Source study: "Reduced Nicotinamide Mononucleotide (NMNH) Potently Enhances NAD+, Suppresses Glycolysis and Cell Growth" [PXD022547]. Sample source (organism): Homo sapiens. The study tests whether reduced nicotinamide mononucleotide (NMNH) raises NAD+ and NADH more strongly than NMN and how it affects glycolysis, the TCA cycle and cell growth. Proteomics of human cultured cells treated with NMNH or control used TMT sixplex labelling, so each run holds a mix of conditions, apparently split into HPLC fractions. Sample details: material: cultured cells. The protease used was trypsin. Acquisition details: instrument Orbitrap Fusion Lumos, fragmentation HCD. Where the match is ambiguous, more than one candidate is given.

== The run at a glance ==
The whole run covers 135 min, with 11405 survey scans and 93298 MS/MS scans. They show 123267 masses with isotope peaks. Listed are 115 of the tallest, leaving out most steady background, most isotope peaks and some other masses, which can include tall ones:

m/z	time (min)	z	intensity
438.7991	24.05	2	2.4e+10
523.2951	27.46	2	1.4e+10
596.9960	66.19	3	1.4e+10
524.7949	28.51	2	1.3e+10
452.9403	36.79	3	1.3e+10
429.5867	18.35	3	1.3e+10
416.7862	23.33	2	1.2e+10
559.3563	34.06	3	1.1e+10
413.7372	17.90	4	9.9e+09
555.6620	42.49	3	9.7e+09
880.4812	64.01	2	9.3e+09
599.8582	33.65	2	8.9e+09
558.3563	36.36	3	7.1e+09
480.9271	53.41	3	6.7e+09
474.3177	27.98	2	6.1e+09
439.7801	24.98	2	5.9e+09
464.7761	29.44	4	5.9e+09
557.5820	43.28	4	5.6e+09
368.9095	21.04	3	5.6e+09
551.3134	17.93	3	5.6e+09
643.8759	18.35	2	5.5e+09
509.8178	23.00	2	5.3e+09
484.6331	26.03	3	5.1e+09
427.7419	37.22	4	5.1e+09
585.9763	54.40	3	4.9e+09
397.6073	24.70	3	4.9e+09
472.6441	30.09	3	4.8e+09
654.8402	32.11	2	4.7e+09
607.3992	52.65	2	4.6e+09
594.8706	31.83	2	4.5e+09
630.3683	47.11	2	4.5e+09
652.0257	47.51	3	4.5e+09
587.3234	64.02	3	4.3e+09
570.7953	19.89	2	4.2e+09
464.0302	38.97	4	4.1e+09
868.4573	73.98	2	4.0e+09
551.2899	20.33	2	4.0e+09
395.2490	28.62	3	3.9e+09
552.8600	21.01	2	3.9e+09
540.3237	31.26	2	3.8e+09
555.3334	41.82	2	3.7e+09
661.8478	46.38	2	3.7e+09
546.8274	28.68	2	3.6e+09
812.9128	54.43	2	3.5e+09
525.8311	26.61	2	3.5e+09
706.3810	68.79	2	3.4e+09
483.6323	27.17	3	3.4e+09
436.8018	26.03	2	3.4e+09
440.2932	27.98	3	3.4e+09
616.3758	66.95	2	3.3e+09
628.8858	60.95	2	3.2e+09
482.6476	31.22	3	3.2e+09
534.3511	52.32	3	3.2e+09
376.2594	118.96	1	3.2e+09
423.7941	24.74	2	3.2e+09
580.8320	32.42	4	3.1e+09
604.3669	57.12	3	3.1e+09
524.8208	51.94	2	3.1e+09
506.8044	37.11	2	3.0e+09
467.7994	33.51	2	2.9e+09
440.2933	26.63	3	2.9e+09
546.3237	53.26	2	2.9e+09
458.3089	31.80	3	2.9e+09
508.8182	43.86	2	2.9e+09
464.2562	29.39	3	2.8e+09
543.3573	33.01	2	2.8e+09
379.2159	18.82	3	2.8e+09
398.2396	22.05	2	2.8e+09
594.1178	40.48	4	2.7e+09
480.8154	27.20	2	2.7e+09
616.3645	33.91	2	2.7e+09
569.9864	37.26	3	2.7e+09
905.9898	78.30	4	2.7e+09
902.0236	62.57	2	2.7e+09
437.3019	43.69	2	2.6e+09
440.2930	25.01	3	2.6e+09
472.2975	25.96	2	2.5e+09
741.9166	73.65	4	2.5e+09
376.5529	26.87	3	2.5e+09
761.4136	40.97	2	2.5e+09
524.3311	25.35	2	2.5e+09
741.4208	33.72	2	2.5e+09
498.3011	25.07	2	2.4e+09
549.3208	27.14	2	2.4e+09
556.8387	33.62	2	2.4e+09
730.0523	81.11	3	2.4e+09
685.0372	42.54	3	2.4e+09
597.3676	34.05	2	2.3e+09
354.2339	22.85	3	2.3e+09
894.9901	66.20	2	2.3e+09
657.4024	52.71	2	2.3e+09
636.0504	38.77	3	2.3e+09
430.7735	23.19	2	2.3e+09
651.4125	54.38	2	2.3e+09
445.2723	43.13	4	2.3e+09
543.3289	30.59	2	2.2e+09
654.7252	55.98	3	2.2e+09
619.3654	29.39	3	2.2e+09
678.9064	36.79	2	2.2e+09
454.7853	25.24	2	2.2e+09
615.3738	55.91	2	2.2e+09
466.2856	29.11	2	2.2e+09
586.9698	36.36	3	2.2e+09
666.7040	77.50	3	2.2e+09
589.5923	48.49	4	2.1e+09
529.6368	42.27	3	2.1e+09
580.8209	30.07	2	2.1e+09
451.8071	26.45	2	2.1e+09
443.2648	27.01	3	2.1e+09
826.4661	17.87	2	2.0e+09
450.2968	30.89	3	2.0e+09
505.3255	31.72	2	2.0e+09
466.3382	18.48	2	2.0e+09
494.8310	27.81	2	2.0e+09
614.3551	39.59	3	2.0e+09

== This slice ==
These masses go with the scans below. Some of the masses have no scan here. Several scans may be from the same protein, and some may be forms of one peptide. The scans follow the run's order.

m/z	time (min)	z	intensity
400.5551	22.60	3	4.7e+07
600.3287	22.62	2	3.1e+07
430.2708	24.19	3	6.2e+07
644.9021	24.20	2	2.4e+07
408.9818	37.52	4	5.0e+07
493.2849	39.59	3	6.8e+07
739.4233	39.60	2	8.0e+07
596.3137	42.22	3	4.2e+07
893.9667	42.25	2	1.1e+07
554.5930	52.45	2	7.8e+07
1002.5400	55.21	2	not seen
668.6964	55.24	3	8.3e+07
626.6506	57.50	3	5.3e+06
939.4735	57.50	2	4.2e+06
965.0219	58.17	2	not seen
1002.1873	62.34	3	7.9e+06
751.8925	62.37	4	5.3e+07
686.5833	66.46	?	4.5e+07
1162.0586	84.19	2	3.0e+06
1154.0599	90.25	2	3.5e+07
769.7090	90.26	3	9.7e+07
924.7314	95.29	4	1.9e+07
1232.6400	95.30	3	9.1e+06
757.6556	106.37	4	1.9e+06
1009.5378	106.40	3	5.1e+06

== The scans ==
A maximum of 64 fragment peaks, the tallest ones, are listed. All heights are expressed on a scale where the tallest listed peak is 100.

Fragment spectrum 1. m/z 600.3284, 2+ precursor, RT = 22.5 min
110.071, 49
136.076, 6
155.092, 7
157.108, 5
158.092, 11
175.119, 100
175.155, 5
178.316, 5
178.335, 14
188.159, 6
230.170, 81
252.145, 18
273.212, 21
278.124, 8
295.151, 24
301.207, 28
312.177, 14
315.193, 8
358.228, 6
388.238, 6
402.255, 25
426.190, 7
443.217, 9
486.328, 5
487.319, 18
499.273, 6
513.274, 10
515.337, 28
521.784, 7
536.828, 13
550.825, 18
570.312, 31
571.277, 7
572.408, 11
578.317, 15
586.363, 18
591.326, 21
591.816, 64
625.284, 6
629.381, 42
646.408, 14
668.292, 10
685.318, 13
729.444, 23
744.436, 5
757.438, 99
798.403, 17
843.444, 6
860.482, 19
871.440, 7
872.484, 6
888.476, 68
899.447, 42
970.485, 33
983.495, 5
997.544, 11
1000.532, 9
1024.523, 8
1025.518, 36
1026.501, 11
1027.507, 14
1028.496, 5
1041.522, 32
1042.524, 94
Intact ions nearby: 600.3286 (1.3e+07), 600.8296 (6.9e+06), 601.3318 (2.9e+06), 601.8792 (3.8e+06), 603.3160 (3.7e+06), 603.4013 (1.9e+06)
Plausible peptides:
- (+229.16)-ATLNQMHR, secure, 99%
Protein: Small ribosomal subunit protein uS12m (MRPS12, O15235)
Peak labels: 175.119 is y1+, 312.177 is y2+, 443.217 is y3+, 571.277 is y4+, 685.318 is y5+, 798.403 is y6+, 899.447 is y7+, 301.207 is b1+, 402.255 is b2+, 515.337 is b3+, 629.381 is b4+, 757.438 is b5+, 888.476 is b6+, 513.274 is b7++, 157.108 is y1-H2O+, 158.092 is y1-NH3+, 295.151 is y2-NH3+, 426.190 is y3-NH3+, 668.292 is y5-NH3+, 273.212 is a1+, 729.444 is a5+, 860.482 is a6+, 591.326 is precursor-H2O++, 591.816 is precursor-NH3++, 110.071 is immonium H, 230.170 is whole tag

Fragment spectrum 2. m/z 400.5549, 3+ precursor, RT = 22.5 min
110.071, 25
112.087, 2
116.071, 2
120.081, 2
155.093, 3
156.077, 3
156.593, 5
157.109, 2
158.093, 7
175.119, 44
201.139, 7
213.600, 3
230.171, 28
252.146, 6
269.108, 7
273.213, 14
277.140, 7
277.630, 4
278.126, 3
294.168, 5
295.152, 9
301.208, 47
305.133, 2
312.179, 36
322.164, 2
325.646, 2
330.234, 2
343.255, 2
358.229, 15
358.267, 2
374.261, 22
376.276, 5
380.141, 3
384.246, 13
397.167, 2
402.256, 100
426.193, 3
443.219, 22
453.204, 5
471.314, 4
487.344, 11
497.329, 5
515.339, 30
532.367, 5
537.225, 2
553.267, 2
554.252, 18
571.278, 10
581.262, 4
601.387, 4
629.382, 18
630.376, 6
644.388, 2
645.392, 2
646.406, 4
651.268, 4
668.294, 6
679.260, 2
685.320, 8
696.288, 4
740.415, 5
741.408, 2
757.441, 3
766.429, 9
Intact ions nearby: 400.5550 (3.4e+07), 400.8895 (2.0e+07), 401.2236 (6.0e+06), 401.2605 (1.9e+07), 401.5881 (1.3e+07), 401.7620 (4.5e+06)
Same neutral mass as scan 1, at another charge and at about the same time. The peaks in common include scan 1's b3+, b4+, b5+, y1+, y2+, y3+, y4+ and y5+.
Plausible peptides:
- (+229.16)-ATLNQMHR, secure, 99%
Protein: Small ribosomal subunit protein uS12m (MRPS12, O15235)
Peak labels: 175.119 is y1+, 312.179 is y2+, 156.593 is y2++, 443.219 is y3+, 571.278 is y4+, 685.320 is y5+, 301.208 is b1+, 402.256 is b2+, 515.339 is b3+, 629.382 is b4+, 757.441 is b5+, 157.109 is y1-H2O+, 158.093 is y1-NH3+, 294.168 is y2-H2O+, 295.152 is y2-NH3+, 426.193 is y3-NH3+, 213.600 is y3-NH3++, 553.267 is y4-H2O+, 554.252 is y4-NH3+, 277.630 is y4-NH3++, 668.294 is y5-NH3+, 384.246 is b2-H2O+, 497.329 is b3-H2O+, 740.415 is b5-NH3+, 273.213 is a1+, 374.261 is a2+, 487.344 is a3+, 601.387 is a4+, 269.108 is internal MH, 397.167 is internal QMH, 110.071 is immonium H, 112.087 is immonium R-NH3, 230.171 is whole tag

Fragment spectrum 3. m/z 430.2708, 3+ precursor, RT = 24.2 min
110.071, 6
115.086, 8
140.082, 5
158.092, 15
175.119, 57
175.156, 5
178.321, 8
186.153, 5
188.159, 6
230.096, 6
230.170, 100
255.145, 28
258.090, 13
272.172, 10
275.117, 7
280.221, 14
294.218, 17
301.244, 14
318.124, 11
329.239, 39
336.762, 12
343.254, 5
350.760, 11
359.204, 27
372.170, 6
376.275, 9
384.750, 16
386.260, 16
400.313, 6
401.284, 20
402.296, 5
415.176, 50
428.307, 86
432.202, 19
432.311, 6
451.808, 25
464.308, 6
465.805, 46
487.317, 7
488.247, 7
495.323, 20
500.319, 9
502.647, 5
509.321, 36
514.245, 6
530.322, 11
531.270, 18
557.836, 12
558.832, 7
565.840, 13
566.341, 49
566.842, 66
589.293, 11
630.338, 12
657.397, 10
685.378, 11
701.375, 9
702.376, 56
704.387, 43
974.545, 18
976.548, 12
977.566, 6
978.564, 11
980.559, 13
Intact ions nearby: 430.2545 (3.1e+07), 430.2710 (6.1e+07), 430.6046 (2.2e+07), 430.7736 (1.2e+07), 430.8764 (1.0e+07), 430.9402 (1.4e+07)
Plausible peptides:
- (+229.16)-K(+229.16)ITESPR, secure, 99%
Protein: TP53-binding protein 1 (TP53BP1, Q12888)
Peak labels: 175.119 is y1+, 272.172 is y2+, 359.204 is y3+, 488.247 is y4+, 589.293 is y5+, 702.376 is y6+, 294.218 is b1++, 350.760 is b2++, 401.284 is b3++, 465.805 is b4++, 509.321 is b5++, 158.092 is y1-NH3+, 255.145 is y2-NH3+, 500.319 is b5-H2O++, 230.170 is whole tag

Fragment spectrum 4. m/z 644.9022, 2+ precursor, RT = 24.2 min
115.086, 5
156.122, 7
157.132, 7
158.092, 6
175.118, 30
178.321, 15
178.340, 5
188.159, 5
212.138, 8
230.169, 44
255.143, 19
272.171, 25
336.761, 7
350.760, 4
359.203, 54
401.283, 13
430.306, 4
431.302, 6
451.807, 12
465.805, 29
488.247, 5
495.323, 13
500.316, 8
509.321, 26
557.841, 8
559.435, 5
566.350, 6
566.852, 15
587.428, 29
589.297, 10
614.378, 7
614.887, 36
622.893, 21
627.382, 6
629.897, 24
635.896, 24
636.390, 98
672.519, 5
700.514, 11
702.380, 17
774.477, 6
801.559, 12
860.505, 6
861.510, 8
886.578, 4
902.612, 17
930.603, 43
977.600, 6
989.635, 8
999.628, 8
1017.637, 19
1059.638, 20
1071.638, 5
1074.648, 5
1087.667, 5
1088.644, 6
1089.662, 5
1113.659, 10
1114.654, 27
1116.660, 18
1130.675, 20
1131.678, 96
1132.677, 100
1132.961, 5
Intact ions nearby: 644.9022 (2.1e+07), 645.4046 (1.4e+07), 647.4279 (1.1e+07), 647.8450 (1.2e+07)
The same neutral mass as scan 3, at another charge and at about the same time. The peaks in common include that scan's b4++, b5++, y1+, y2+, y3+, y4+, y5+ and y6+.
Plausible peptides:
- (+229.16)-K(+229.16)ITESPR, secure, 99%
Protein: TP53-binding protein 1 (TP53BP1, Q12888)
Peak labels: 175.118 is y1+, 272.171 is y2+, 359.203 is y3+, 488.247 is y4+, 589.297 is y5+, 702.380 is y6+, 587.428 is b1+, 700.514 is b2+, 801.559 is b3+, 930.603 is b4+, 465.805 is b4++, 1017.637 is b5+, 509.321 is b5++, 557.841 is b6++, 158.092 is y1-NH3+, 255.143 is y2-NH3+, 999.628 is b5-H2O+, 500.316 is b5-H2O++, 559.435 is a1+, 672.519 is a2+, 902.612 is a4+, 989.635 is a5+, 635.896 is precursor-H2O++, 636.390 is precursor-NH3++, 230.169 is whole tag

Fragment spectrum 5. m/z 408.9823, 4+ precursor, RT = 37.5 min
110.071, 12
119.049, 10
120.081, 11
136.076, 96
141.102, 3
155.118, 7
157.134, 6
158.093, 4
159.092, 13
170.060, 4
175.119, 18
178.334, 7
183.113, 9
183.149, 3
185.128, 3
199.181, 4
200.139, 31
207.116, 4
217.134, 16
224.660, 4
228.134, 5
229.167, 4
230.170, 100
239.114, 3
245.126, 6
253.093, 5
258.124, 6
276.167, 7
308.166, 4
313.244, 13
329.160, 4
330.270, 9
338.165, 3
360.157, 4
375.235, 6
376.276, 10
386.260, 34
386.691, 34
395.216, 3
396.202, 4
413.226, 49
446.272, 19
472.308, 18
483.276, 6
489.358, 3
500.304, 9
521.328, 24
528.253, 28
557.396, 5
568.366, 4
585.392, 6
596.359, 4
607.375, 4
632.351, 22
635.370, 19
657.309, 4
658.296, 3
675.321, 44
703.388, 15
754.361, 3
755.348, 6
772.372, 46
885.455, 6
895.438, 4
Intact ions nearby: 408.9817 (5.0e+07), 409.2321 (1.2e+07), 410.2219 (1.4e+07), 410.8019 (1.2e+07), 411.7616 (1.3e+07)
Plausible peptides:
- YK(+229.16)NILPFDHTR, secure, 99%
Protein: Tyrosine-protein phosphatase non-receptor type 11 (PTPN11, Q06124)
Peak labels: 175.119 is y1+, 276.167 is y2+, 413.226 is y3+, 207.116 is y3++, 528.253 is y4+, 675.321 is y5+, 338.165 is y5++, 772.372 is y6+, 386.691 is y6++, 885.455 is y7+, 521.328 is b2+, 635.370 is b3+, 158.093 is y1-NH3+, 395.216 is y3-H2O+, 396.202 is y3-NH3+, 657.309 is y5-H2O+, 658.296 is y5-NH3+, 329.160 is y5-H2O++, 754.361 is y6-H2O+, 755.348 is y6-NH3+, 607.375 is a3+, 200.139 is internal NI-CO, 217.134 is internal PF-CO, 228.134 is internal NI, 239.114 is internal HT, 245.126 is internal PF, 253.093 is internal DH, 360.157 is internal PFD, 472.308 is internal K(+229.16)N, 585.392 is internal K(+229.16)NI, 110.071 is immonium H, 120.081 is immonium F, 136.076 is immonium Y, 230.170 is whole tag

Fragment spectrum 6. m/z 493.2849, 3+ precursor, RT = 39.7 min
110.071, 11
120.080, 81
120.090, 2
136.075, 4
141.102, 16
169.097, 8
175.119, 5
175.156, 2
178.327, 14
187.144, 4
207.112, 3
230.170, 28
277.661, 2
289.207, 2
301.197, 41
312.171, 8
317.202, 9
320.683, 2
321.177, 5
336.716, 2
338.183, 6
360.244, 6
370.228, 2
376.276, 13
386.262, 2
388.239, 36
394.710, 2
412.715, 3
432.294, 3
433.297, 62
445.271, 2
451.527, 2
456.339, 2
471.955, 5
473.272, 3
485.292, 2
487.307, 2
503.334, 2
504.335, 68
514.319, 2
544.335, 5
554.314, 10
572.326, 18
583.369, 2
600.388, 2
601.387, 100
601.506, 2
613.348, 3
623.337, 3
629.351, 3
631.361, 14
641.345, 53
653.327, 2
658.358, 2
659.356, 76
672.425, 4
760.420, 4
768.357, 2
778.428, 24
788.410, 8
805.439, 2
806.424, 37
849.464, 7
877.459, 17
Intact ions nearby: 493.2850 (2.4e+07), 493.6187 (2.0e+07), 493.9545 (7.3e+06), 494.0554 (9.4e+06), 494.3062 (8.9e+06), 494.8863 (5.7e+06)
Plausible peptides:
- (+229.16)-SAPSSFAPAGK(+229.16), secure, 99%
Protein: Proline and serine-rich protein 2 (PROSER2, Q86WR7)
Peak labels: 376.276 is y1+, 433.297 is y2+, 504.335 is y3+, 601.387 is y4+, 301.197 is y4++, 672.425 is y5+, 336.716 is y5++, 317.202 is b1+, 388.239 is b2+, 485.292 is b3+, 572.326 is b4+, 659.356 is b5+, 806.424 is b6+, 877.459 is b7+, 487.307 is y3-NH3+, 370.228 is b2-H2O+, 554.314 is b4-H2O+, 641.345 is b5-H2O+, 788.410 is b6-H2O+, 289.207 is a1+, 360.244 is a2+, 631.361 is a5+, 778.428 is a6+, 849.464 is a7+, 141.102 is internal AP-CO, 169.097 is internal AP, 120.080 is immonium F, 230.170 is whole tag

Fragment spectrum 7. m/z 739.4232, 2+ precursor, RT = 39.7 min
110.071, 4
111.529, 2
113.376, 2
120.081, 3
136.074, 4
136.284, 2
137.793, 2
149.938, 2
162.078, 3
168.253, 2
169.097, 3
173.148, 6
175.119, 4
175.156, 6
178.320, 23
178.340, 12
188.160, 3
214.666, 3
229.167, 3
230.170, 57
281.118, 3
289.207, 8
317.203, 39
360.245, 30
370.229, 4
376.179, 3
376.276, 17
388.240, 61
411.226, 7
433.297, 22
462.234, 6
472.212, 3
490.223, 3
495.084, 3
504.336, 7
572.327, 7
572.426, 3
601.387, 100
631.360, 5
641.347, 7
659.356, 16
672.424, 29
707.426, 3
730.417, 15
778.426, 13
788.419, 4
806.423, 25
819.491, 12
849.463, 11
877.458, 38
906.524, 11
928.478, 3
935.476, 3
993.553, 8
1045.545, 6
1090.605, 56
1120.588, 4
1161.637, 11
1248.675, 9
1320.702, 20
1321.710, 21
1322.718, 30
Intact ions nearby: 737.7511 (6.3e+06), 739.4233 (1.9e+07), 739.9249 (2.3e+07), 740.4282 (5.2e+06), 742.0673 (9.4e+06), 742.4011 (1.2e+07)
The same neutral mass as scan 6, in a different charge state and at about the same time. The peaks in common include that scan's b5+, b6+, b7+, y1+, y2+, y3+, y4+ and y5+.
Plausible peptides:
- (+229.16)-SAPSSFAPAGK(+229.16), secure, 99%
Protein: Proline and serine-rich protein 2 (PROSER2, Q86WR7)
Peak labels: 376.276 is y1+, 433.297 is y2+, 504.336 is y3+, 601.387 is y4+, 672.424 is y5+, 819.491 is y6+, 906.524 is y7+, 993.553 is y8+, 1090.605 is y9+, 1161.637 is y10+, 317.203 is b1+, 388.240 is b2+, 572.327 is b4+, 659.356 is b5+, 806.423 is b6+, 877.458 is b7+, 1045.545 is b9+, 370.229 is b2-H2O+, 641.347 is b5-H2O+, 788.419 is b6-H2O+, 289.207 is a1+, 360.245 is a2+, 631.360 is a5+, 778.426 is a6+, 849.463 is a7+, 730.417 is precursor-H2O++, 169.097 is internal AP, 120.081 is immonium F, 230.170 is whole tag

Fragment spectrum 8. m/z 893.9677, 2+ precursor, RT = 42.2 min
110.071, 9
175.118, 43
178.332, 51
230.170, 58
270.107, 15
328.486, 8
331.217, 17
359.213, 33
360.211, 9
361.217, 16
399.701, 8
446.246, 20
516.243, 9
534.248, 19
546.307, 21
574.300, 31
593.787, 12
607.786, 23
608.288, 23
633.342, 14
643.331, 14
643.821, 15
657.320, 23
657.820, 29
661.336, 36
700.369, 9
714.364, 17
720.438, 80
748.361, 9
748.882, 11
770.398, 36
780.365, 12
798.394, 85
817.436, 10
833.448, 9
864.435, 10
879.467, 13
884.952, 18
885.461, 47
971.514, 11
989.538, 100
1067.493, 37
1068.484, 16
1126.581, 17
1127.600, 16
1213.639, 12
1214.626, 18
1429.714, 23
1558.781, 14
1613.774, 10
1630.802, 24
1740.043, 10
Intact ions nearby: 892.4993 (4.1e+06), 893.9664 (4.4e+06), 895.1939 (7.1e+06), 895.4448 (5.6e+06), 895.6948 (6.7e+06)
Plausible peptides:
- (+229.16)-ESQSHPGDFVLSVR, secure, 99%
Protein: Tyrosine-protein phosphatase non-receptor type 11 (PTPN11, Q06124)
Peak labels: 175.118 is y1+, 361.217 is y3+, 720.438 is y6+, 989.538 is y9+, 1126.581 is y10+, 1213.639 is y11+, 359.213 is b1+, 446.246 is b2+, 574.300 is b3+, 661.336 is b4+, 798.394 is b5+, 1067.493 is b8+, 534.248 is b8++, 607.786 is b9++, 657.320 is b10++, 971.514 is y9-H2O+, 643.331 is b4-H2O+, 748.361 is b12-H2O++, 331.217 is a1+, 546.307 is a3+, 633.342 is a4+, 770.398 is a5+, 884.952 is precursor-H2O++, 885.461 is precursor-NH3++, 270.107 is internal PGD, 516.243 is internal PGDFV, 110.071 is immonium H, 230.170 is whole tag, 608.288 is b9++ iso1, 657.820 is b10++ iso1

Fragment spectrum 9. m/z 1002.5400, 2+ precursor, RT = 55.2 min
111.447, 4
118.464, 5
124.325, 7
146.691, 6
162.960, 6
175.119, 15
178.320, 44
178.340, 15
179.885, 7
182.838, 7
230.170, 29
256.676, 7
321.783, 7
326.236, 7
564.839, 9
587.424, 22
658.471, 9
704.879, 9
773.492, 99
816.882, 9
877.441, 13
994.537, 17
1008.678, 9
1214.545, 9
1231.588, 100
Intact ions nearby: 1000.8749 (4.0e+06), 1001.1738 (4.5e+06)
Plausible peptides:
- (+229.16)-K(+229.16)ADPQEAINC(+57.02)LMR, probable, 90%
Protein: Alpha-soluble NSF attachment protein (NAPA, P54920)
Peak labels: 175.119 is y1+, 877.441 is y7+, 1231.588 is y10+, 587.424 is b1+, 658.471 is b2+, 773.492 is b3+, 1214.545 is y10-NH3+, 230.170 is whole tag

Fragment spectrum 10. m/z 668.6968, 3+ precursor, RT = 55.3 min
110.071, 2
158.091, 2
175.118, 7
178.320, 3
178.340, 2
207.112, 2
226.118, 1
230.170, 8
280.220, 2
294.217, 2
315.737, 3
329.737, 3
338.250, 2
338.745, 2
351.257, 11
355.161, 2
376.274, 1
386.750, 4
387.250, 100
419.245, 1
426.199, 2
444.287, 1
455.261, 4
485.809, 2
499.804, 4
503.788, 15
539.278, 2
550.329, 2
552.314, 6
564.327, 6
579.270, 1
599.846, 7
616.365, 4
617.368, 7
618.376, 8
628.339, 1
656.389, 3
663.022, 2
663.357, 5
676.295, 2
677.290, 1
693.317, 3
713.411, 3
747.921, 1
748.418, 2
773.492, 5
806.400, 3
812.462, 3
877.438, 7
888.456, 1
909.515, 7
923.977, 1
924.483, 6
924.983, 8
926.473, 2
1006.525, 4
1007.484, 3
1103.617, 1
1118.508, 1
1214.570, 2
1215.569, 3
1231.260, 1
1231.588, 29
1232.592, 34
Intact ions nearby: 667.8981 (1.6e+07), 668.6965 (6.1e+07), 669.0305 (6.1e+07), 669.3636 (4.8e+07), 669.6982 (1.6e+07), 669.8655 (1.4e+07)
Same neutral mass as scan 9, in a different charge state and at about the same time. Recurring here: scan 9's b3+, y1+, y7+ and y10+.
Plausible peptides:
- (+229.16)-K(+229.16)ADPQEAINC(+57.02)LMR, secure, 99%
Protein: Alpha-soluble NSF attachment protein (NAPA, P54920)
Peak labels: 175.118 is y1+, 419.245 is y3+, 579.270 is y4+, 693.317 is y5+, 806.400 is y6+, 877.438 is y7+, 1231.588 is y10+, 294.217 is b1++, 329.737 is b2++, 773.492 is b3+, 387.250 is b3++, 499.804 is b5++, 564.327 is b6++, 599.846 is b7++, 656.389 is b8++, 713.411 is b9++, 158.091 is y1-NH3+, 676.295 is y5-NH3+, 1214.570 is y10-NH3+, 663.022 is precursor-NH3+++, 226.118 is internal PQ, 355.161 is internal PQE, 426.199 is internal PQEA, 230.170 is whole tag, 1215.569 is y10-NH3+ iso1, 1232.592 is y10+ iso1

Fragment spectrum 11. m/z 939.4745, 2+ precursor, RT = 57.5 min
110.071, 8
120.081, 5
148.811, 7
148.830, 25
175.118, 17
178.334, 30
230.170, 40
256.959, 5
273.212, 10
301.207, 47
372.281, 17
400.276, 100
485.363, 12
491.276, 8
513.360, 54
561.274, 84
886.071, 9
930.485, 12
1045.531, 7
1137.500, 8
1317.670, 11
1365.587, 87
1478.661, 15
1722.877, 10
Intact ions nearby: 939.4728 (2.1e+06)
Plausible peptides:
- (+229.16)-AVIPMSC(+57.02)ITN(+0.98)GSGANR, probable, 90%
Protein: Echinoderm microtubule-associated protein-like 4 (EML4, Q9HC35)
Peak labels: 175.118 is y1+, 561.274 is y6+, 1137.500 is y11+, 1365.587 is y13+, 1478.661 is y14+, 301.207 is b1+, 400.276 is b2+, 513.360 is b3+, 1317.670 is b10+, 273.212 is a1+, 372.281 is a2+, 485.363 is a3+, 230.170 is whole tag

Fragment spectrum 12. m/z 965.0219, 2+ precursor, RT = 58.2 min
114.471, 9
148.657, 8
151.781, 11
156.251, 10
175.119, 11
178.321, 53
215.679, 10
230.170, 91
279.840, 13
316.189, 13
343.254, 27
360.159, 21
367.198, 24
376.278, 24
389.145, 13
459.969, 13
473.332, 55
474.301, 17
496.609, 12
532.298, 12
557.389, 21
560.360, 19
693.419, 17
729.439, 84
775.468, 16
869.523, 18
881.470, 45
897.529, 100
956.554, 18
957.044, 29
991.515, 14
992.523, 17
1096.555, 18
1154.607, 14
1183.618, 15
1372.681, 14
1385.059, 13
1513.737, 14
Plausible peptides:
- (+229.16)-LMLSTSEYSQSPK(+229.16), secure, 99%
Protein: TP53-binding protein 1 (TP53BP1, Q12888)
Peak labels: 376.278 is y1+, 473.332 is y2+, 560.360 is y3+, 343.254 is b1+, 474.301 is b2+, 775.468 is b5+, 991.515 is b7+, 1154.607 is b8+, 230.170 is whole tag, 992.523 is b7+ iso1

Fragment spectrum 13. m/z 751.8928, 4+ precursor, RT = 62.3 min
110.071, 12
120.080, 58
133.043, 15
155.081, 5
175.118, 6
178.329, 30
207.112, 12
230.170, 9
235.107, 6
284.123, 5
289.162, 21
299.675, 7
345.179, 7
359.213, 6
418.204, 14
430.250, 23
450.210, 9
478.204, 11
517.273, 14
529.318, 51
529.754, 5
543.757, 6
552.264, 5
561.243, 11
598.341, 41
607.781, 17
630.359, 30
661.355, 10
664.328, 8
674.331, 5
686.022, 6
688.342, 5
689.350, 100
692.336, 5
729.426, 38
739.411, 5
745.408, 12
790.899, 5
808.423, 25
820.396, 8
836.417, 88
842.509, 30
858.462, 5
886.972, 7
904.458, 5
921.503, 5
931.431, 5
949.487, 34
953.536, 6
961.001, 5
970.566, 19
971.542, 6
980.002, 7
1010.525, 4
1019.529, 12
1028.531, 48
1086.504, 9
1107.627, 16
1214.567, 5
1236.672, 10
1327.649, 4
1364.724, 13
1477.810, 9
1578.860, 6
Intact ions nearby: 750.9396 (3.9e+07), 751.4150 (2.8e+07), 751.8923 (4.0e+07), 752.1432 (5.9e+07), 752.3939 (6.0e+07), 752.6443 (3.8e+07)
Plausible peptides:
- (+229.16)-EAVC(+57.02)FIPGEGHTLQEHQIVLVEGGR, secure, 99%
Protein: Small ribosomal subunit protein uS12m (MRPS12, O15235)
Peak labels: 175.118 is y1+, 289.162 is y3+, 418.204 is y4+, 517.273 is y5+, 630.359 is y6+, 729.426 is y7+, 842.509 is y8+, 970.566 is y9+, 1107.627 is y10+, 1236.672 is y11+, 1364.724 is y12+, 1477.810 is y13+, 739.411 is y13++, 1578.860 is y14+, 858.462 is y15++, 886.972 is y16++, 980.002 is y18++, 1028.531 is y19++, 686.022 is y19+++, 359.213 is b1+, 430.250 is b2+, 529.318 is b3+, 689.350 is b4+, 836.417 is b5+, 953.536 is y9-NH3+, 1019.529 is y19-H2O++, 661.355 is a4+, 808.423 is a5+, 155.081 is internal PG, 284.123 is internal PGE, 478.204 is internal PGEGH, 110.071 is immonium H, 120.080 is immonium F, 133.043 is immonium C(cam), 230.170 is whole tag

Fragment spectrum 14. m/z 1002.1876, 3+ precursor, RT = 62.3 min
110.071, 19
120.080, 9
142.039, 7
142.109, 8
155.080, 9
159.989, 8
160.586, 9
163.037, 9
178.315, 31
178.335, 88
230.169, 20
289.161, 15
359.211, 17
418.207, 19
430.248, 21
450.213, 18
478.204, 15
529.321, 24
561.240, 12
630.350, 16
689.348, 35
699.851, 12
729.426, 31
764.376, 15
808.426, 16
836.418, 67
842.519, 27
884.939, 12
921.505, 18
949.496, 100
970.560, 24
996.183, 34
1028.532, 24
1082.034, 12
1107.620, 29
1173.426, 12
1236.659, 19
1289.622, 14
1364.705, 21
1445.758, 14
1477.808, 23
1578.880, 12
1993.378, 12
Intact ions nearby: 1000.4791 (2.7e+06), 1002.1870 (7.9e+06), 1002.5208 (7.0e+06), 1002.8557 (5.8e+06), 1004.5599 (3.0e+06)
Same neutral mass as scan 13, in a different charge state and at about the same time. Recurring here: that scan's y8+, y9+, y10+, y11+, y12+, y13+, y14+ and y19++.
Plausible peptides:
- (+229.16)-EAVC(+57.02)FIPGEGHTLQEHQIVLVEGGR, secure, 99%
Protein: Small ribosomal subunit protein uS12m (MRPS12, O15235)
Peak labels: 289.161 is y3+, 418.207 is y4+, 630.350 is y6+, 729.426 is y7+, 842.519 is y8+, 970.560 is y9+, 1107.620 is y10+, 1236.659 is y11+, 1364.705 is y12+, 1477.808 is y13+, 1578.880 is y14+, 1028.532 is y19++, 359.211 is b1+, 430.248 is b2+, 529.321 is b3+, 689.348 is b4+, 836.418 is b5+, 949.496 is b6+, 1289.622 is b10+, 764.376 is b12++, 884.939 is b14++, 1082.034 is b17++, 921.505 is a6+, 996.183 is precursor-H2O+++, 155.080 is internal PG, 478.204 is internal PGEGH, 110.071 is immonium H, 120.080 is immonium F, 230.169 is whole tag

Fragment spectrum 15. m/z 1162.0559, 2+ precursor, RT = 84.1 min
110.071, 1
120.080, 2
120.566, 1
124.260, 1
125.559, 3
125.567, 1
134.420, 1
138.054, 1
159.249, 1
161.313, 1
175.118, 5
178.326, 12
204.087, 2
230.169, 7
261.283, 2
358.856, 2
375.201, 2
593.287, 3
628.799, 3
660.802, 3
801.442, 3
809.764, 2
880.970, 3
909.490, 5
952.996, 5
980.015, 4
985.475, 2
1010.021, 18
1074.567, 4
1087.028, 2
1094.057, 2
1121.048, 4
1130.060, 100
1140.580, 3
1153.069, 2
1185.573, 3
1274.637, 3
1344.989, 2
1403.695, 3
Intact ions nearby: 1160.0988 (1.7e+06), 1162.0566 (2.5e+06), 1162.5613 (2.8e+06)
Plausible peptides:
- (+42.01)-M(+15.99)DNSGK(+229.16)EAEAMALLAEAER, secure, 99%
Protein: Alpha-soluble NSF attachment protein (NAPA, P54920)
Peak labels: 175.118 is y1+, 375.201 is y3+, 801.442 is y7+, 1074.567 is y10+, 1274.637 is y12+, 1403.695 is y13+, 880.970 is y14++, 909.490 is y15++, 952.996 is y16++, 1010.021 is y17++, 660.802 is b10++, 1185.573 is y11-H2O+, 985.475 is b7-CH4SO+, 1130.060 is precursor-CH4SO++, 1153.069 is precursor-H2O++, 230.169 is whole tag

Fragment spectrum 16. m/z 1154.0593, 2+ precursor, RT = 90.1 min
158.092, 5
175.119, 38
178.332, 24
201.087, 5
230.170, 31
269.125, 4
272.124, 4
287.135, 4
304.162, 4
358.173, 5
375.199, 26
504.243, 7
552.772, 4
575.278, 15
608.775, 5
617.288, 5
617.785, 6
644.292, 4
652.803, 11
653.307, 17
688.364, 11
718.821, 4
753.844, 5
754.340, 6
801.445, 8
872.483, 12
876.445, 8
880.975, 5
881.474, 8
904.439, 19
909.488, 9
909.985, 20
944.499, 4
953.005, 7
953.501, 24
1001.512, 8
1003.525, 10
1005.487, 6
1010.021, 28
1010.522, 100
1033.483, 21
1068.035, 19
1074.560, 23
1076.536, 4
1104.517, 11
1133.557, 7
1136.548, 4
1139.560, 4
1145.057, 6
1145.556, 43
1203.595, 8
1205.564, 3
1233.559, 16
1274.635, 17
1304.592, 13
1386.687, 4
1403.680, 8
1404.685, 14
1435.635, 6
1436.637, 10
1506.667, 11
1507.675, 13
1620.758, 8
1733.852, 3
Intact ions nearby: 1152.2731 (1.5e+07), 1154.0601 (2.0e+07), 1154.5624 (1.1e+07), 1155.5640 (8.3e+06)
Relative to scan 15, this peptide measures about 15.99 Da lighter. Recurring here: scan 15's y7+, y10+, y12+, y13+, y14++, y15++, y16++ and y17++. Moved by the same mass, divided by the ion's charge: scan 15's b10++ to 652.803.
Plausible peptides:
- (+42.01)-MDNSGK(+229.16)EAEAMALLAEAER, secure, 99%
Protein: Alpha-soluble NSF attachment protein (NAPA, P54920)
Peak labels: 175.119 is y1+, 304.162 is y2+, 375.199 is y3+, 504.243 is y4+, 575.278 is y5+, 688.364 is y6+, 801.445 is y7+, 872.483 is y8+, 1003.525 is y9+, 1074.560 is y10+, 1203.595 is y11+, 1274.635 is y12+, 1403.680 is y13+, 880.975 is y14++, 909.488 is y15++, 953.005 is y16++, 1010.021 is y17++, 904.439 is b6+, 1033.483 is b7+, 1104.517 is b8+, 1233.559 is b9+, 617.288 is b9++, 1304.592 is b10+, 652.803 is b10++, 1435.635 is b11+, 1506.667 is b12+, 753.844 is b12++, 158.092 is y1-NH3+, 287.135 is y2-NH3+, 358.173 is y3-NH3+, 1001.512 is y17-NH3++, 608.775 is b9-NH3++, 644.292 is b10-NH3++, 876.445 is a6+, 1005.487 is a7+, 1205.564 is a9+, 1145.057 is precursor-H2O++, 1145.556 is precursor-NH3++, 201.087 is internal EA, 272.124 is internal AEA, 230.170 is whole tag, 617.785 is b9++ iso1, 653.307 is b10++ iso1, 754.340 is b12++ iso1, 881.474 is y14++ iso1, 909.985 is y15++ iso1, 1436.637 is b11+ iso1, 1507.675 is b12+ iso1

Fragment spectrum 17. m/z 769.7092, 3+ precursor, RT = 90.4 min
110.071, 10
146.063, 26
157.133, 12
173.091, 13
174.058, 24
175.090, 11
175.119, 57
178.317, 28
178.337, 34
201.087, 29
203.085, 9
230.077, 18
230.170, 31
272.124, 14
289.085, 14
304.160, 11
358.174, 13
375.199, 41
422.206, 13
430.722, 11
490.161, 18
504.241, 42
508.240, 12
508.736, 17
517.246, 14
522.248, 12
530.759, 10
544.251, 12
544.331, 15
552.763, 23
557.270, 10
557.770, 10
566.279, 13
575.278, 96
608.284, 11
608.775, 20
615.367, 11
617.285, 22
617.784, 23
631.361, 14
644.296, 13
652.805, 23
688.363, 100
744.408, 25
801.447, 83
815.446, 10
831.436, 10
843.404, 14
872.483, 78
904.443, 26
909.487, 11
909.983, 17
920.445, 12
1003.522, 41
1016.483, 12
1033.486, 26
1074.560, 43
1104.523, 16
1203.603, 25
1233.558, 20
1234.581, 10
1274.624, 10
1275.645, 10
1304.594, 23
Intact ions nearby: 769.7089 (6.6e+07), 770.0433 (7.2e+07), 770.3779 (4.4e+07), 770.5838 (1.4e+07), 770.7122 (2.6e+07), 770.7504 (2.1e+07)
The same neutral mass as scan 16, in a different charge state and at about the same time. Recurring here: that scan's y5+, y6+, y7+, y8+, y9+, y10+, y11+ and y15++.
Plausible peptides:
- (+42.01)-MDNSGK(+229.16)EAEAMALLAEAER, secure, 99%
Protein: Alpha-soluble NSF attachment protein (NAPA, P54920)
Peak labels: 175.119 is y1+, 304.160 is y2+, 375.199 is y3+, 504.241 is y4+, 575.278 is y5+, 688.363 is y6+, 801.447 is y7+, 872.483 is y8+, 1003.522 is y9+, 1074.560 is y10+, 1203.603 is y11+, 909.487 is y15++, 174.058 is b1+, 289.085 is b2+, 490.161 is b4+, 904.443 is b6+, 1033.486 is b7+, 517.246 is b7++, 1104.523 is b8+, 552.763 is b8++, 1233.558 is b9+, 617.285 is b9++, 1304.594 is b10+, 652.805 is b10++, 358.174 is y3-NH3+, 557.270 is y5-H2O+, 508.240 is b7-H2O++, 508.736 is b7-NH3++, 544.251 is b8-NH3++, 608.284 is b9-H2O++, 608.775 is b9-NH3++, 644.296 is b10-NH3++, 146.063 is a1+, 173.091 is internal EA-CO, 175.090 is internal AM-CO, 201.087 is internal EA, 203.085 is internal AM, 230.077 is internal DN, 272.124 is internal AEA, 544.331 is internal GK(+229.16)E, 615.367 is internal GK(+229.16)EA, 631.361 is internal SGK(+229.16)E, 230.170 is whole tag, 617.784 is b9++ iso1, 909.983 is y15++ iso1

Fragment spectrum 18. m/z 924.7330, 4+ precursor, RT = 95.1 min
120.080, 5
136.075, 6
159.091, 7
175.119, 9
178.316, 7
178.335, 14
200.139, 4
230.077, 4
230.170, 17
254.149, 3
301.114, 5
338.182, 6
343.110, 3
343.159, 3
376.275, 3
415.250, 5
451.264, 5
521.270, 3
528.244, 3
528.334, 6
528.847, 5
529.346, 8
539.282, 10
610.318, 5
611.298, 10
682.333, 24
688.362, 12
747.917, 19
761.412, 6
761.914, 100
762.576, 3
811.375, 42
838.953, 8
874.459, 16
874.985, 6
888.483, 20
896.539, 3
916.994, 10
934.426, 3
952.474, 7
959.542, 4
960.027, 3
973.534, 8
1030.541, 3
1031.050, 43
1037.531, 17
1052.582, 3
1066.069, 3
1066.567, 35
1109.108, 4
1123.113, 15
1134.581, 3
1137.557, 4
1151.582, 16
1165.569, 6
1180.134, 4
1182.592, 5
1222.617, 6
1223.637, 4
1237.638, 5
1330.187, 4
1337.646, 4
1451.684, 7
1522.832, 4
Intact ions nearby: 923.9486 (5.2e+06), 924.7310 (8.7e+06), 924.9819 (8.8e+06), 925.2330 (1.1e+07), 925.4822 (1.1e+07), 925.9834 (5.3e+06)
Plausible peptides:
- (+229.16)-GQIC(+57.02)WYQK(+229.16)PGVGLDAINDANLLEAC(+57.02)IYR, secure, 99%
Protein: Farnesyl pyrophosphate synthase (FDPS, P14324)
Peak labels: 175.119 is y1+, 338.182 is y2+, 451.264 is y3+, 611.298 is y4+, 682.333 is y5+, 811.375 is y6+, 1037.531 is y8+, 1151.582 is y9+, 1222.617 is y10+, 1337.646 is y11+, 1451.684 is y12+, 415.250 is b2+, 528.334 is b3+, 688.362 is b4+, 1165.569 is b7+, 1522.832 is b8+, 761.914 is b8++, 838.953 is b10++, 888.483 is b11++, 916.994 is b12++, 973.534 is b13++, 1031.050 is b14++, 1066.567 is b15++, 1123.113 is b16++, 1180.134 is b17++, 1237.638 is b18++, 1330.187 is b20++, 952.474 is y17-NH3++, 230.077 is internal ND, 254.149 is internal PGV, 301.114 is internal NDA, 343.159 is internal IND, 539.282 is internal PGVGLD, 136.075 is immonium Y, 159.091 is immonium W, 230.170 is whole tag

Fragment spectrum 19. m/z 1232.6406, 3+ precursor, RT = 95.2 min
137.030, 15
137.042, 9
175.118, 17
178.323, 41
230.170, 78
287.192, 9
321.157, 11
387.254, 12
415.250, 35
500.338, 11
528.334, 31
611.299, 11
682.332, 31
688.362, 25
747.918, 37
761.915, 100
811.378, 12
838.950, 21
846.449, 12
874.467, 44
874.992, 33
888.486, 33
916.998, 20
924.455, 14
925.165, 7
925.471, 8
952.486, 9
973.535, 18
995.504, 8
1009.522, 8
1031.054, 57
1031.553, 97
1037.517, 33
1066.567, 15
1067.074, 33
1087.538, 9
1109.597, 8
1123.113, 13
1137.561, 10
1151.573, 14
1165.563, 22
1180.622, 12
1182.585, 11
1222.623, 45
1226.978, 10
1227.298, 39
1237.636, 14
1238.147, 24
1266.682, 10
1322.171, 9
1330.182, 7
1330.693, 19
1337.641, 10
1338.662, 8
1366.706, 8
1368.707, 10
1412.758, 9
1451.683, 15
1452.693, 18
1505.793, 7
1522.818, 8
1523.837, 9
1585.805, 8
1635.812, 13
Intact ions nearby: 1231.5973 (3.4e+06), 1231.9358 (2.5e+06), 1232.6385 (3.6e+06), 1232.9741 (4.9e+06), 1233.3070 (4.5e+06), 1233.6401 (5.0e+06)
The same neutral mass as scan 18, at another charge and at about the same time. The peaks in common include scan 18's y1+, y4+, y5+, y6+, y9+, y10+, y11+ and y12+.
Plausible peptides:
- (+229.16)-GQIC(+57.02)WYQK(+229.16)PGVGLDAINDANLLEAC(+57.02)IYR, secure, 99%
Protein: Farnesyl pyrophosphate synthase (FDPS, P14324)
Peak labels: 175.118 is y1+, 611.299 is y4+, 682.332 is y5+, 811.378 is y6+, 924.455 is y7+, 1151.573 is y9+, 1222.623 is y10+, 1337.641 is y11+, 1451.683 is y12+, 1635.812 is y14+, 1087.538 is y20++, 287.192 is b1+, 415.250 is b2+, 528.334 is b3+, 688.362 is b4+, 1037.517 is b6+, 1165.563 is b7+, 1522.818 is b8+, 761.915 is b8++, 838.950 is b10++, 888.486 is b11++, 916.998 is b12++, 973.535 is b13++, 1031.054 is b14++, 1066.567 is b15++, 1123.113 is b16++, 1237.636 is b18++, 1330.182 is b20++, 321.157 is y2-NH3+, 1505.793 is b8-NH3+, 387.254 is a2+, 500.338 is a3+, 1137.561 is a7+, 1226.978 is precursor-NH3+++, 230.170 is whole tag, 1031.553 is b14++ iso1, 1067.074 is b15++ iso1, 1238.147 is b18++ iso1, 1330.693 is b20++ iso1, 1452.693 is y12+ iso1

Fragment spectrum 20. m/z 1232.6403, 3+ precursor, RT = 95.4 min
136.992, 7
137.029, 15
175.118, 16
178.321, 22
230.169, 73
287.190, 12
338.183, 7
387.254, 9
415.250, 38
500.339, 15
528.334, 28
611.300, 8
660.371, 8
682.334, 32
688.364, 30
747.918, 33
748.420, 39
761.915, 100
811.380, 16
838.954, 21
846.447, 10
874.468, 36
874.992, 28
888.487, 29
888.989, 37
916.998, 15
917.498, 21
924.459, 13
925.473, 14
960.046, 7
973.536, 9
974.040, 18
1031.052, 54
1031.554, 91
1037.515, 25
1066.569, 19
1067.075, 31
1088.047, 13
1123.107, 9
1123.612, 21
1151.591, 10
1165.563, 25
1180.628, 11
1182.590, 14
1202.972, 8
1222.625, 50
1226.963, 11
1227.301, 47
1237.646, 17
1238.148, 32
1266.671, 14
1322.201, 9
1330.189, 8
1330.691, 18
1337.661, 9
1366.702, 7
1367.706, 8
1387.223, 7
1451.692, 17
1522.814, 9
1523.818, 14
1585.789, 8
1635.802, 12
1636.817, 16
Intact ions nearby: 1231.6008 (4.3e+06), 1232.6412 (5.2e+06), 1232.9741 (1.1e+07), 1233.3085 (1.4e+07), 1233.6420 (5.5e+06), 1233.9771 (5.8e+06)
Same precursor as scan 19 and at about the same time. Shared peaks include scan 19's y5+, y6+, y7+, y9+, y10+, y11+, y12+ and y14+.
Plausible peptides:
- (+229.16)-GQIC(+57.02)WYQK(+229.16)PGVGLDAINDANLLEAC(+57.02)IYR, secure, 99%
Protein: Farnesyl pyrophosphate synthase (FDPS, P14324)
Peak labels: 175.118 is y1+, 338.183 is y2+, 611.300 is y4+, 682.334 is y5+, 811.380 is y6+, 924.459 is y7+, 1151.591 is y9+, 1222.625 is y10+, 1337.661 is y11+, 1451.692 is y12+, 1635.802 is y14+, 287.190 is b1+, 415.250 is b2+, 528.334 is b3+, 688.364 is b4+, 1037.515 is b6+, 1165.563 is b7+, 1522.814 is b8+, 761.915 is b8++, 838.954 is b10++, 888.487 is b11++, 916.998 is b12++, 973.536 is b13++, 1031.052 is b14++, 1066.569 is b15++, 1123.107 is b16++, 1237.646 is b18++, 1330.189 is b20++, 387.254 is a2+, 500.339 is a3+, 660.371 is a4+, 1226.963 is precursor-NH3+++, 230.169 is whole tag, 888.989 is b11++ iso1, 917.498 is b12++ iso1, 974.040 is b13++ iso1, 1031.554 is b14++ iso1, 1067.075 is b15++ iso1, 1123.612 is b16++ iso1, 1227.301 is precursor-NH3+++ iso1, 1238.148 is b18++ iso1, 1330.691 is b20++ iso1, 1523.818 is b8+ iso1, 1636.817 is y14+ iso1

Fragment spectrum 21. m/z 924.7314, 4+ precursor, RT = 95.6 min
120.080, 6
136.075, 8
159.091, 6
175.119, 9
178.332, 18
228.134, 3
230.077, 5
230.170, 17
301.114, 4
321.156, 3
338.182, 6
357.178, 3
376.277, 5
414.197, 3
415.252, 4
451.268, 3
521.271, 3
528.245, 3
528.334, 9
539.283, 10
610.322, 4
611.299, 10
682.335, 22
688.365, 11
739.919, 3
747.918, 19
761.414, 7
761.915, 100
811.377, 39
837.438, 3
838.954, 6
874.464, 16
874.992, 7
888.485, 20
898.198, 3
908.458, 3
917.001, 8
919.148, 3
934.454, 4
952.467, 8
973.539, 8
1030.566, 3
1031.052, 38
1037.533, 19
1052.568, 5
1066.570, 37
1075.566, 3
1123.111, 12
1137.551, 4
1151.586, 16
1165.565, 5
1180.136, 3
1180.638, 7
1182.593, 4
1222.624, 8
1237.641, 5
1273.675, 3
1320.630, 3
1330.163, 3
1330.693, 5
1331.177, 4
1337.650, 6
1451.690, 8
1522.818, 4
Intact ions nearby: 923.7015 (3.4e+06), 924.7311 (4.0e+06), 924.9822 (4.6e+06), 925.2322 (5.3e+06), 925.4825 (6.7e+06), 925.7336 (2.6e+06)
Same neutral mass as scan 20, at another charge and at about the same time. The peaks in common include that scan's y2+, y4+, y5+, y6+, y9+, y10+, y11+ and y12+.
Plausible peptides:
- (+229.16)-GQIC(+57.02)WYQK(+229.16)PGVGLDAINDANLLEAC(+57.02)IYR, secure, 99%
Protein: Farnesyl pyrophosphate synthase (FDPS, P14324)
Peak labels: 175.119 is y1+, 338.182 is y2+, 451.268 is y3+, 611.299 is y4+, 682.335 is y5+, 811.377 is y6+, 1151.586 is y9+, 1222.624 is y10+, 1337.650 is y11+, 1451.690 is y12+, 415.252 is b2+, 528.334 is b3+, 688.365 is b4+, 1165.565 is b7+, 1522.818 is b8+, 761.915 is b8++, 838.954 is b10++, 888.485 is b11++, 917.001 is b12++, 973.539 is b13++, 1031.052 is b14++, 1066.570 is b15++, 1123.111 is b16++, 1180.136 is b17++, 1237.641 is b18++, 321.156 is y2-NH3+, 1320.630 is y11-NH3+, 952.467 is y17-NH3++, 228.134 is internal IN, 230.077 is internal ND, 301.114 is internal NDA, 357.178 is internal GLDA, 414.197 is internal DAIN, 539.283 is internal PGVGLD, 136.075 is immonium Y, 159.091 is immonium W, 230.170 is whole tag, 1180.638 is b17++ iso1

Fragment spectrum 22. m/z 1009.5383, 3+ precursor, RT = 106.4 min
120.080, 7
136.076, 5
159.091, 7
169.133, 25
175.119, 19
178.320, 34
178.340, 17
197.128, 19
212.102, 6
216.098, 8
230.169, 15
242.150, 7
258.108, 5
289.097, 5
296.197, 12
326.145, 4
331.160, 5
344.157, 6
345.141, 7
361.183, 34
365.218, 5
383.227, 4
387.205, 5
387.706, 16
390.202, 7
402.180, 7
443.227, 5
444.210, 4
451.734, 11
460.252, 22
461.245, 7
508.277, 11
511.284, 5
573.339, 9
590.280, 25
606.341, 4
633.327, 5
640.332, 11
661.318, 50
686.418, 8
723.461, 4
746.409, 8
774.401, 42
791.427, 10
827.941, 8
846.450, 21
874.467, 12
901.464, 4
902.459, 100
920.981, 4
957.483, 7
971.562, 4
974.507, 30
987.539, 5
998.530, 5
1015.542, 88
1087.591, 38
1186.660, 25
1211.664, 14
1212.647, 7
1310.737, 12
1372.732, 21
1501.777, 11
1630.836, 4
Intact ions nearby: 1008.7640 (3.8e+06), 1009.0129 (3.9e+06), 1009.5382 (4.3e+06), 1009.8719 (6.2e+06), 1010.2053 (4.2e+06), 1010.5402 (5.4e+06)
Plausible peptides:
- (+229.16)-C(+57.02)AEALQLPVVSQEWVIQC(+57.02)LIVGER, secure, 99%
Protein: TP53-binding protein 1 (TP53BP1, Q12888)
Peak labels: 175.119 is y1+, 361.183 is y3+, 460.252 is y4+, 573.339 is y5+, 686.418 is y6+, 846.450 is y7+, 974.507 is y8+, 1087.591 is y9+, 1186.660 is y10+, 1372.732 is y11+, 1501.777 is y12+, 390.202 is b1+, 590.280 is b3+, 661.318 is b4+, 774.401 is b5+, 902.459 is b6+, 1015.542 is b7+, 1211.664 is b9+, 1310.737 is b10+, 344.157 is y3-NH3+, 957.483 is y8-NH3+, 443.227 is b2-H2O+, 633.327 is a4+, 746.409 is a5+, 874.467 is a6+, 169.133 is internal PV-CO, 197.128 is internal PV, 216.098 is internal SQ, 242.150 is internal LQ, 258.108 is internal QE, 289.097 is internal QC(+57.02), 296.197 is internal PVV, 345.141 is internal SQE, 383.227 is internal PVVS, 387.205 is internal C(+57.02)LI, 402.180 is internal IQC(+57.02), 444.210 is internal VSQE, 511.284 is internal PVVSQ, 640.332 is internal PVVSQE, 159.091 is immonium W, 230.169 is whole tag

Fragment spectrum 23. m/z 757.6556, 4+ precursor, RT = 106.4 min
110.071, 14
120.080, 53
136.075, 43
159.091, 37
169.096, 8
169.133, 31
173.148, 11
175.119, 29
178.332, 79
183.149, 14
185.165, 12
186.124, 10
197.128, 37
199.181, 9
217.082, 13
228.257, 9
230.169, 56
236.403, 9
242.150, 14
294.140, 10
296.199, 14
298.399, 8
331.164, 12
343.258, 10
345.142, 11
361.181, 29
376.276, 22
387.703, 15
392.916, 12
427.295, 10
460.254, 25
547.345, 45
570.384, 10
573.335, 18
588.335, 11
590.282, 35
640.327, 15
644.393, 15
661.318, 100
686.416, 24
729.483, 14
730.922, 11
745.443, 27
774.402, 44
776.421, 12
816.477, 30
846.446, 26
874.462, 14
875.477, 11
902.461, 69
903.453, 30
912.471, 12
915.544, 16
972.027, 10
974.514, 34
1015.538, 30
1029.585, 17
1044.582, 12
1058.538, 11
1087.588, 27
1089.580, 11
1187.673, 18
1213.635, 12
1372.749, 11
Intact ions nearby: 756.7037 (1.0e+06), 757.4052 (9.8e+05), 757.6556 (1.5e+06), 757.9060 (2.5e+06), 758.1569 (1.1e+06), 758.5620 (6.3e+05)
Plausible peptides:
- (+229.16)-C(+57.02)AEALQLPVVSQEWVIQC(+57.02)LIVGER picked at isotope +1, secure, 99%
Protein: TP53-binding protein 1 (TP53BP1, Q12888)
Peak labels: 175.119 is y1+, 361.181 is y3+, 460.254 is y4+, 573.335 is y5+, 686.416 is y6+, 846.446 is y7+, 974.514 is y8+, 1087.588 is y9+, 1372.749 is y11+, 590.282 is b3+, 661.318 is b4+, 774.402 is b5+, 902.461 is b6+, 1015.538 is b7+, 874.462 is a6+, 296.199 is internal PVV, 345.142 is internal SQE, 640.327 is internal PVVSQE, 159.091 is immonium W, 230.169 is whole tag

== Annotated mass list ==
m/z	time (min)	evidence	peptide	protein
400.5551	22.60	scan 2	(+229.16)-ATLNQMHR	MRPS12
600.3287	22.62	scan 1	(+229.16)-ATLNQMHR	MRPS12
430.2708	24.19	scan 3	(+229.16)-K(+229.16)ITESPR	TP53BP1
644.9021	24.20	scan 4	(+229.16)-K(+229.16)ITESPR	TP53BP1
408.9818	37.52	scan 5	YK(+229.16)NILPFDHTR	PTPN11
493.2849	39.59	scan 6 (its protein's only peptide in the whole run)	(+229.16)-SAPSSFAPAGK(+229.16)	PROSER2 (rests on one peptide)
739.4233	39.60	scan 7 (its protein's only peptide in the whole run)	(+229.16)-SAPSSFAPAGK(+229.16)	PROSER2 (rests on one peptide)
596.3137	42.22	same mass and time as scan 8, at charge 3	(+229.16)-ESQSHPGDFVLSVR	PTPN11
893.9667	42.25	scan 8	(+229.16)-ESQSHPGDFVLSVR	PTPN11
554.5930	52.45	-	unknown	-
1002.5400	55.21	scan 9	(+229.16)-K(+229.16)ADPQEAINC(+57.02)LMR	NAPA
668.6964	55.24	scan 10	(+229.16)-K(+229.16)ADPQEAINC(+57.02)LMR	NAPA
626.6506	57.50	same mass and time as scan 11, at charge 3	(+229.16)-AVIPMSC(+57.02)ITN(+0.98)GSGANR	EML4
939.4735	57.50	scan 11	(+229.16)-AVIPMSC(+57.02)ITN(+0.98)GSGANR	EML4
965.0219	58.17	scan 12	(+229.16)-LMLSTSEYSQSPK(+229.16)	TP53BP1
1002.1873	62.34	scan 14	(+229.16)-EAVC(+57.02)FIPGEGHTLQEHQIVLVEGGR	MRPS12
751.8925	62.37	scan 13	(+229.16)-EAVC(+57.02)FIPGEGHTLQEHQIVLVEGGR	MRPS12
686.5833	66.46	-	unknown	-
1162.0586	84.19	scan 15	(+42.01)-M(+15.99)DNSGK(+229.16)EAEAMALLAEAER	NAPA
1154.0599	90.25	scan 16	(+42.01)-MDNSGK(+229.16)EAEAMALLAEAER	NAPA
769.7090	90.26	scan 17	(+42.01)-MDNSGK(+229.16)EAEAMALLAEAER	NAPA
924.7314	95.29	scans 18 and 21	(+229.16)-GQIC(+57.02)WYQK(+229.16)PGVGLDAINDANLLEAC(+57.02)IYR	FDPS
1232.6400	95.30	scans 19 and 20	(+229.16)-GQIC(+57.02)WYQK(+229.16)PGVGLDAINDANLLEAC(+57.02)IYR	FDPS
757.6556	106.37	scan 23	(+229.16)-C(+57.02)AEALQLPVVSQEWVIQC(+57.02)LIVGER picked at isotope +1	TP53BP1
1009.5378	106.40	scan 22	(+229.16)-C(+57.02)AEALQLPVVSQEWVIQC(+57.02)LIVGER	TP53BP1

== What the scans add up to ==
- Scans 1, 2, 13 and 14: 2 peptides of Small ribosomal subunit protein uS12m (MRPS12, O15235). These scans cover residues 31-38 and 90-114 of its 138 residues.
- Scans 3, 4, 12, 22 and 23: 3 peptides of TP53-binding protein 1 (TP53BP1, Q12888). These scans cover residues 515-527, 1652-1658 and 1933-1956 of its 1972 residues.
- Scans 5 and 8: 2 peptides of Tyrosine-protein phosphatase non-receptor type 11 (PTPN11, Q06124). These scans cover residues 139-152 and 279-289 of its 593 residues.
- Scans 9, 10, 15, 16 and 17: 2 peptides of Alpha-soluble NSF attachment protein (NAPA, P54920). These scans cover residues 1-19 and 94-106 of its 295 residues.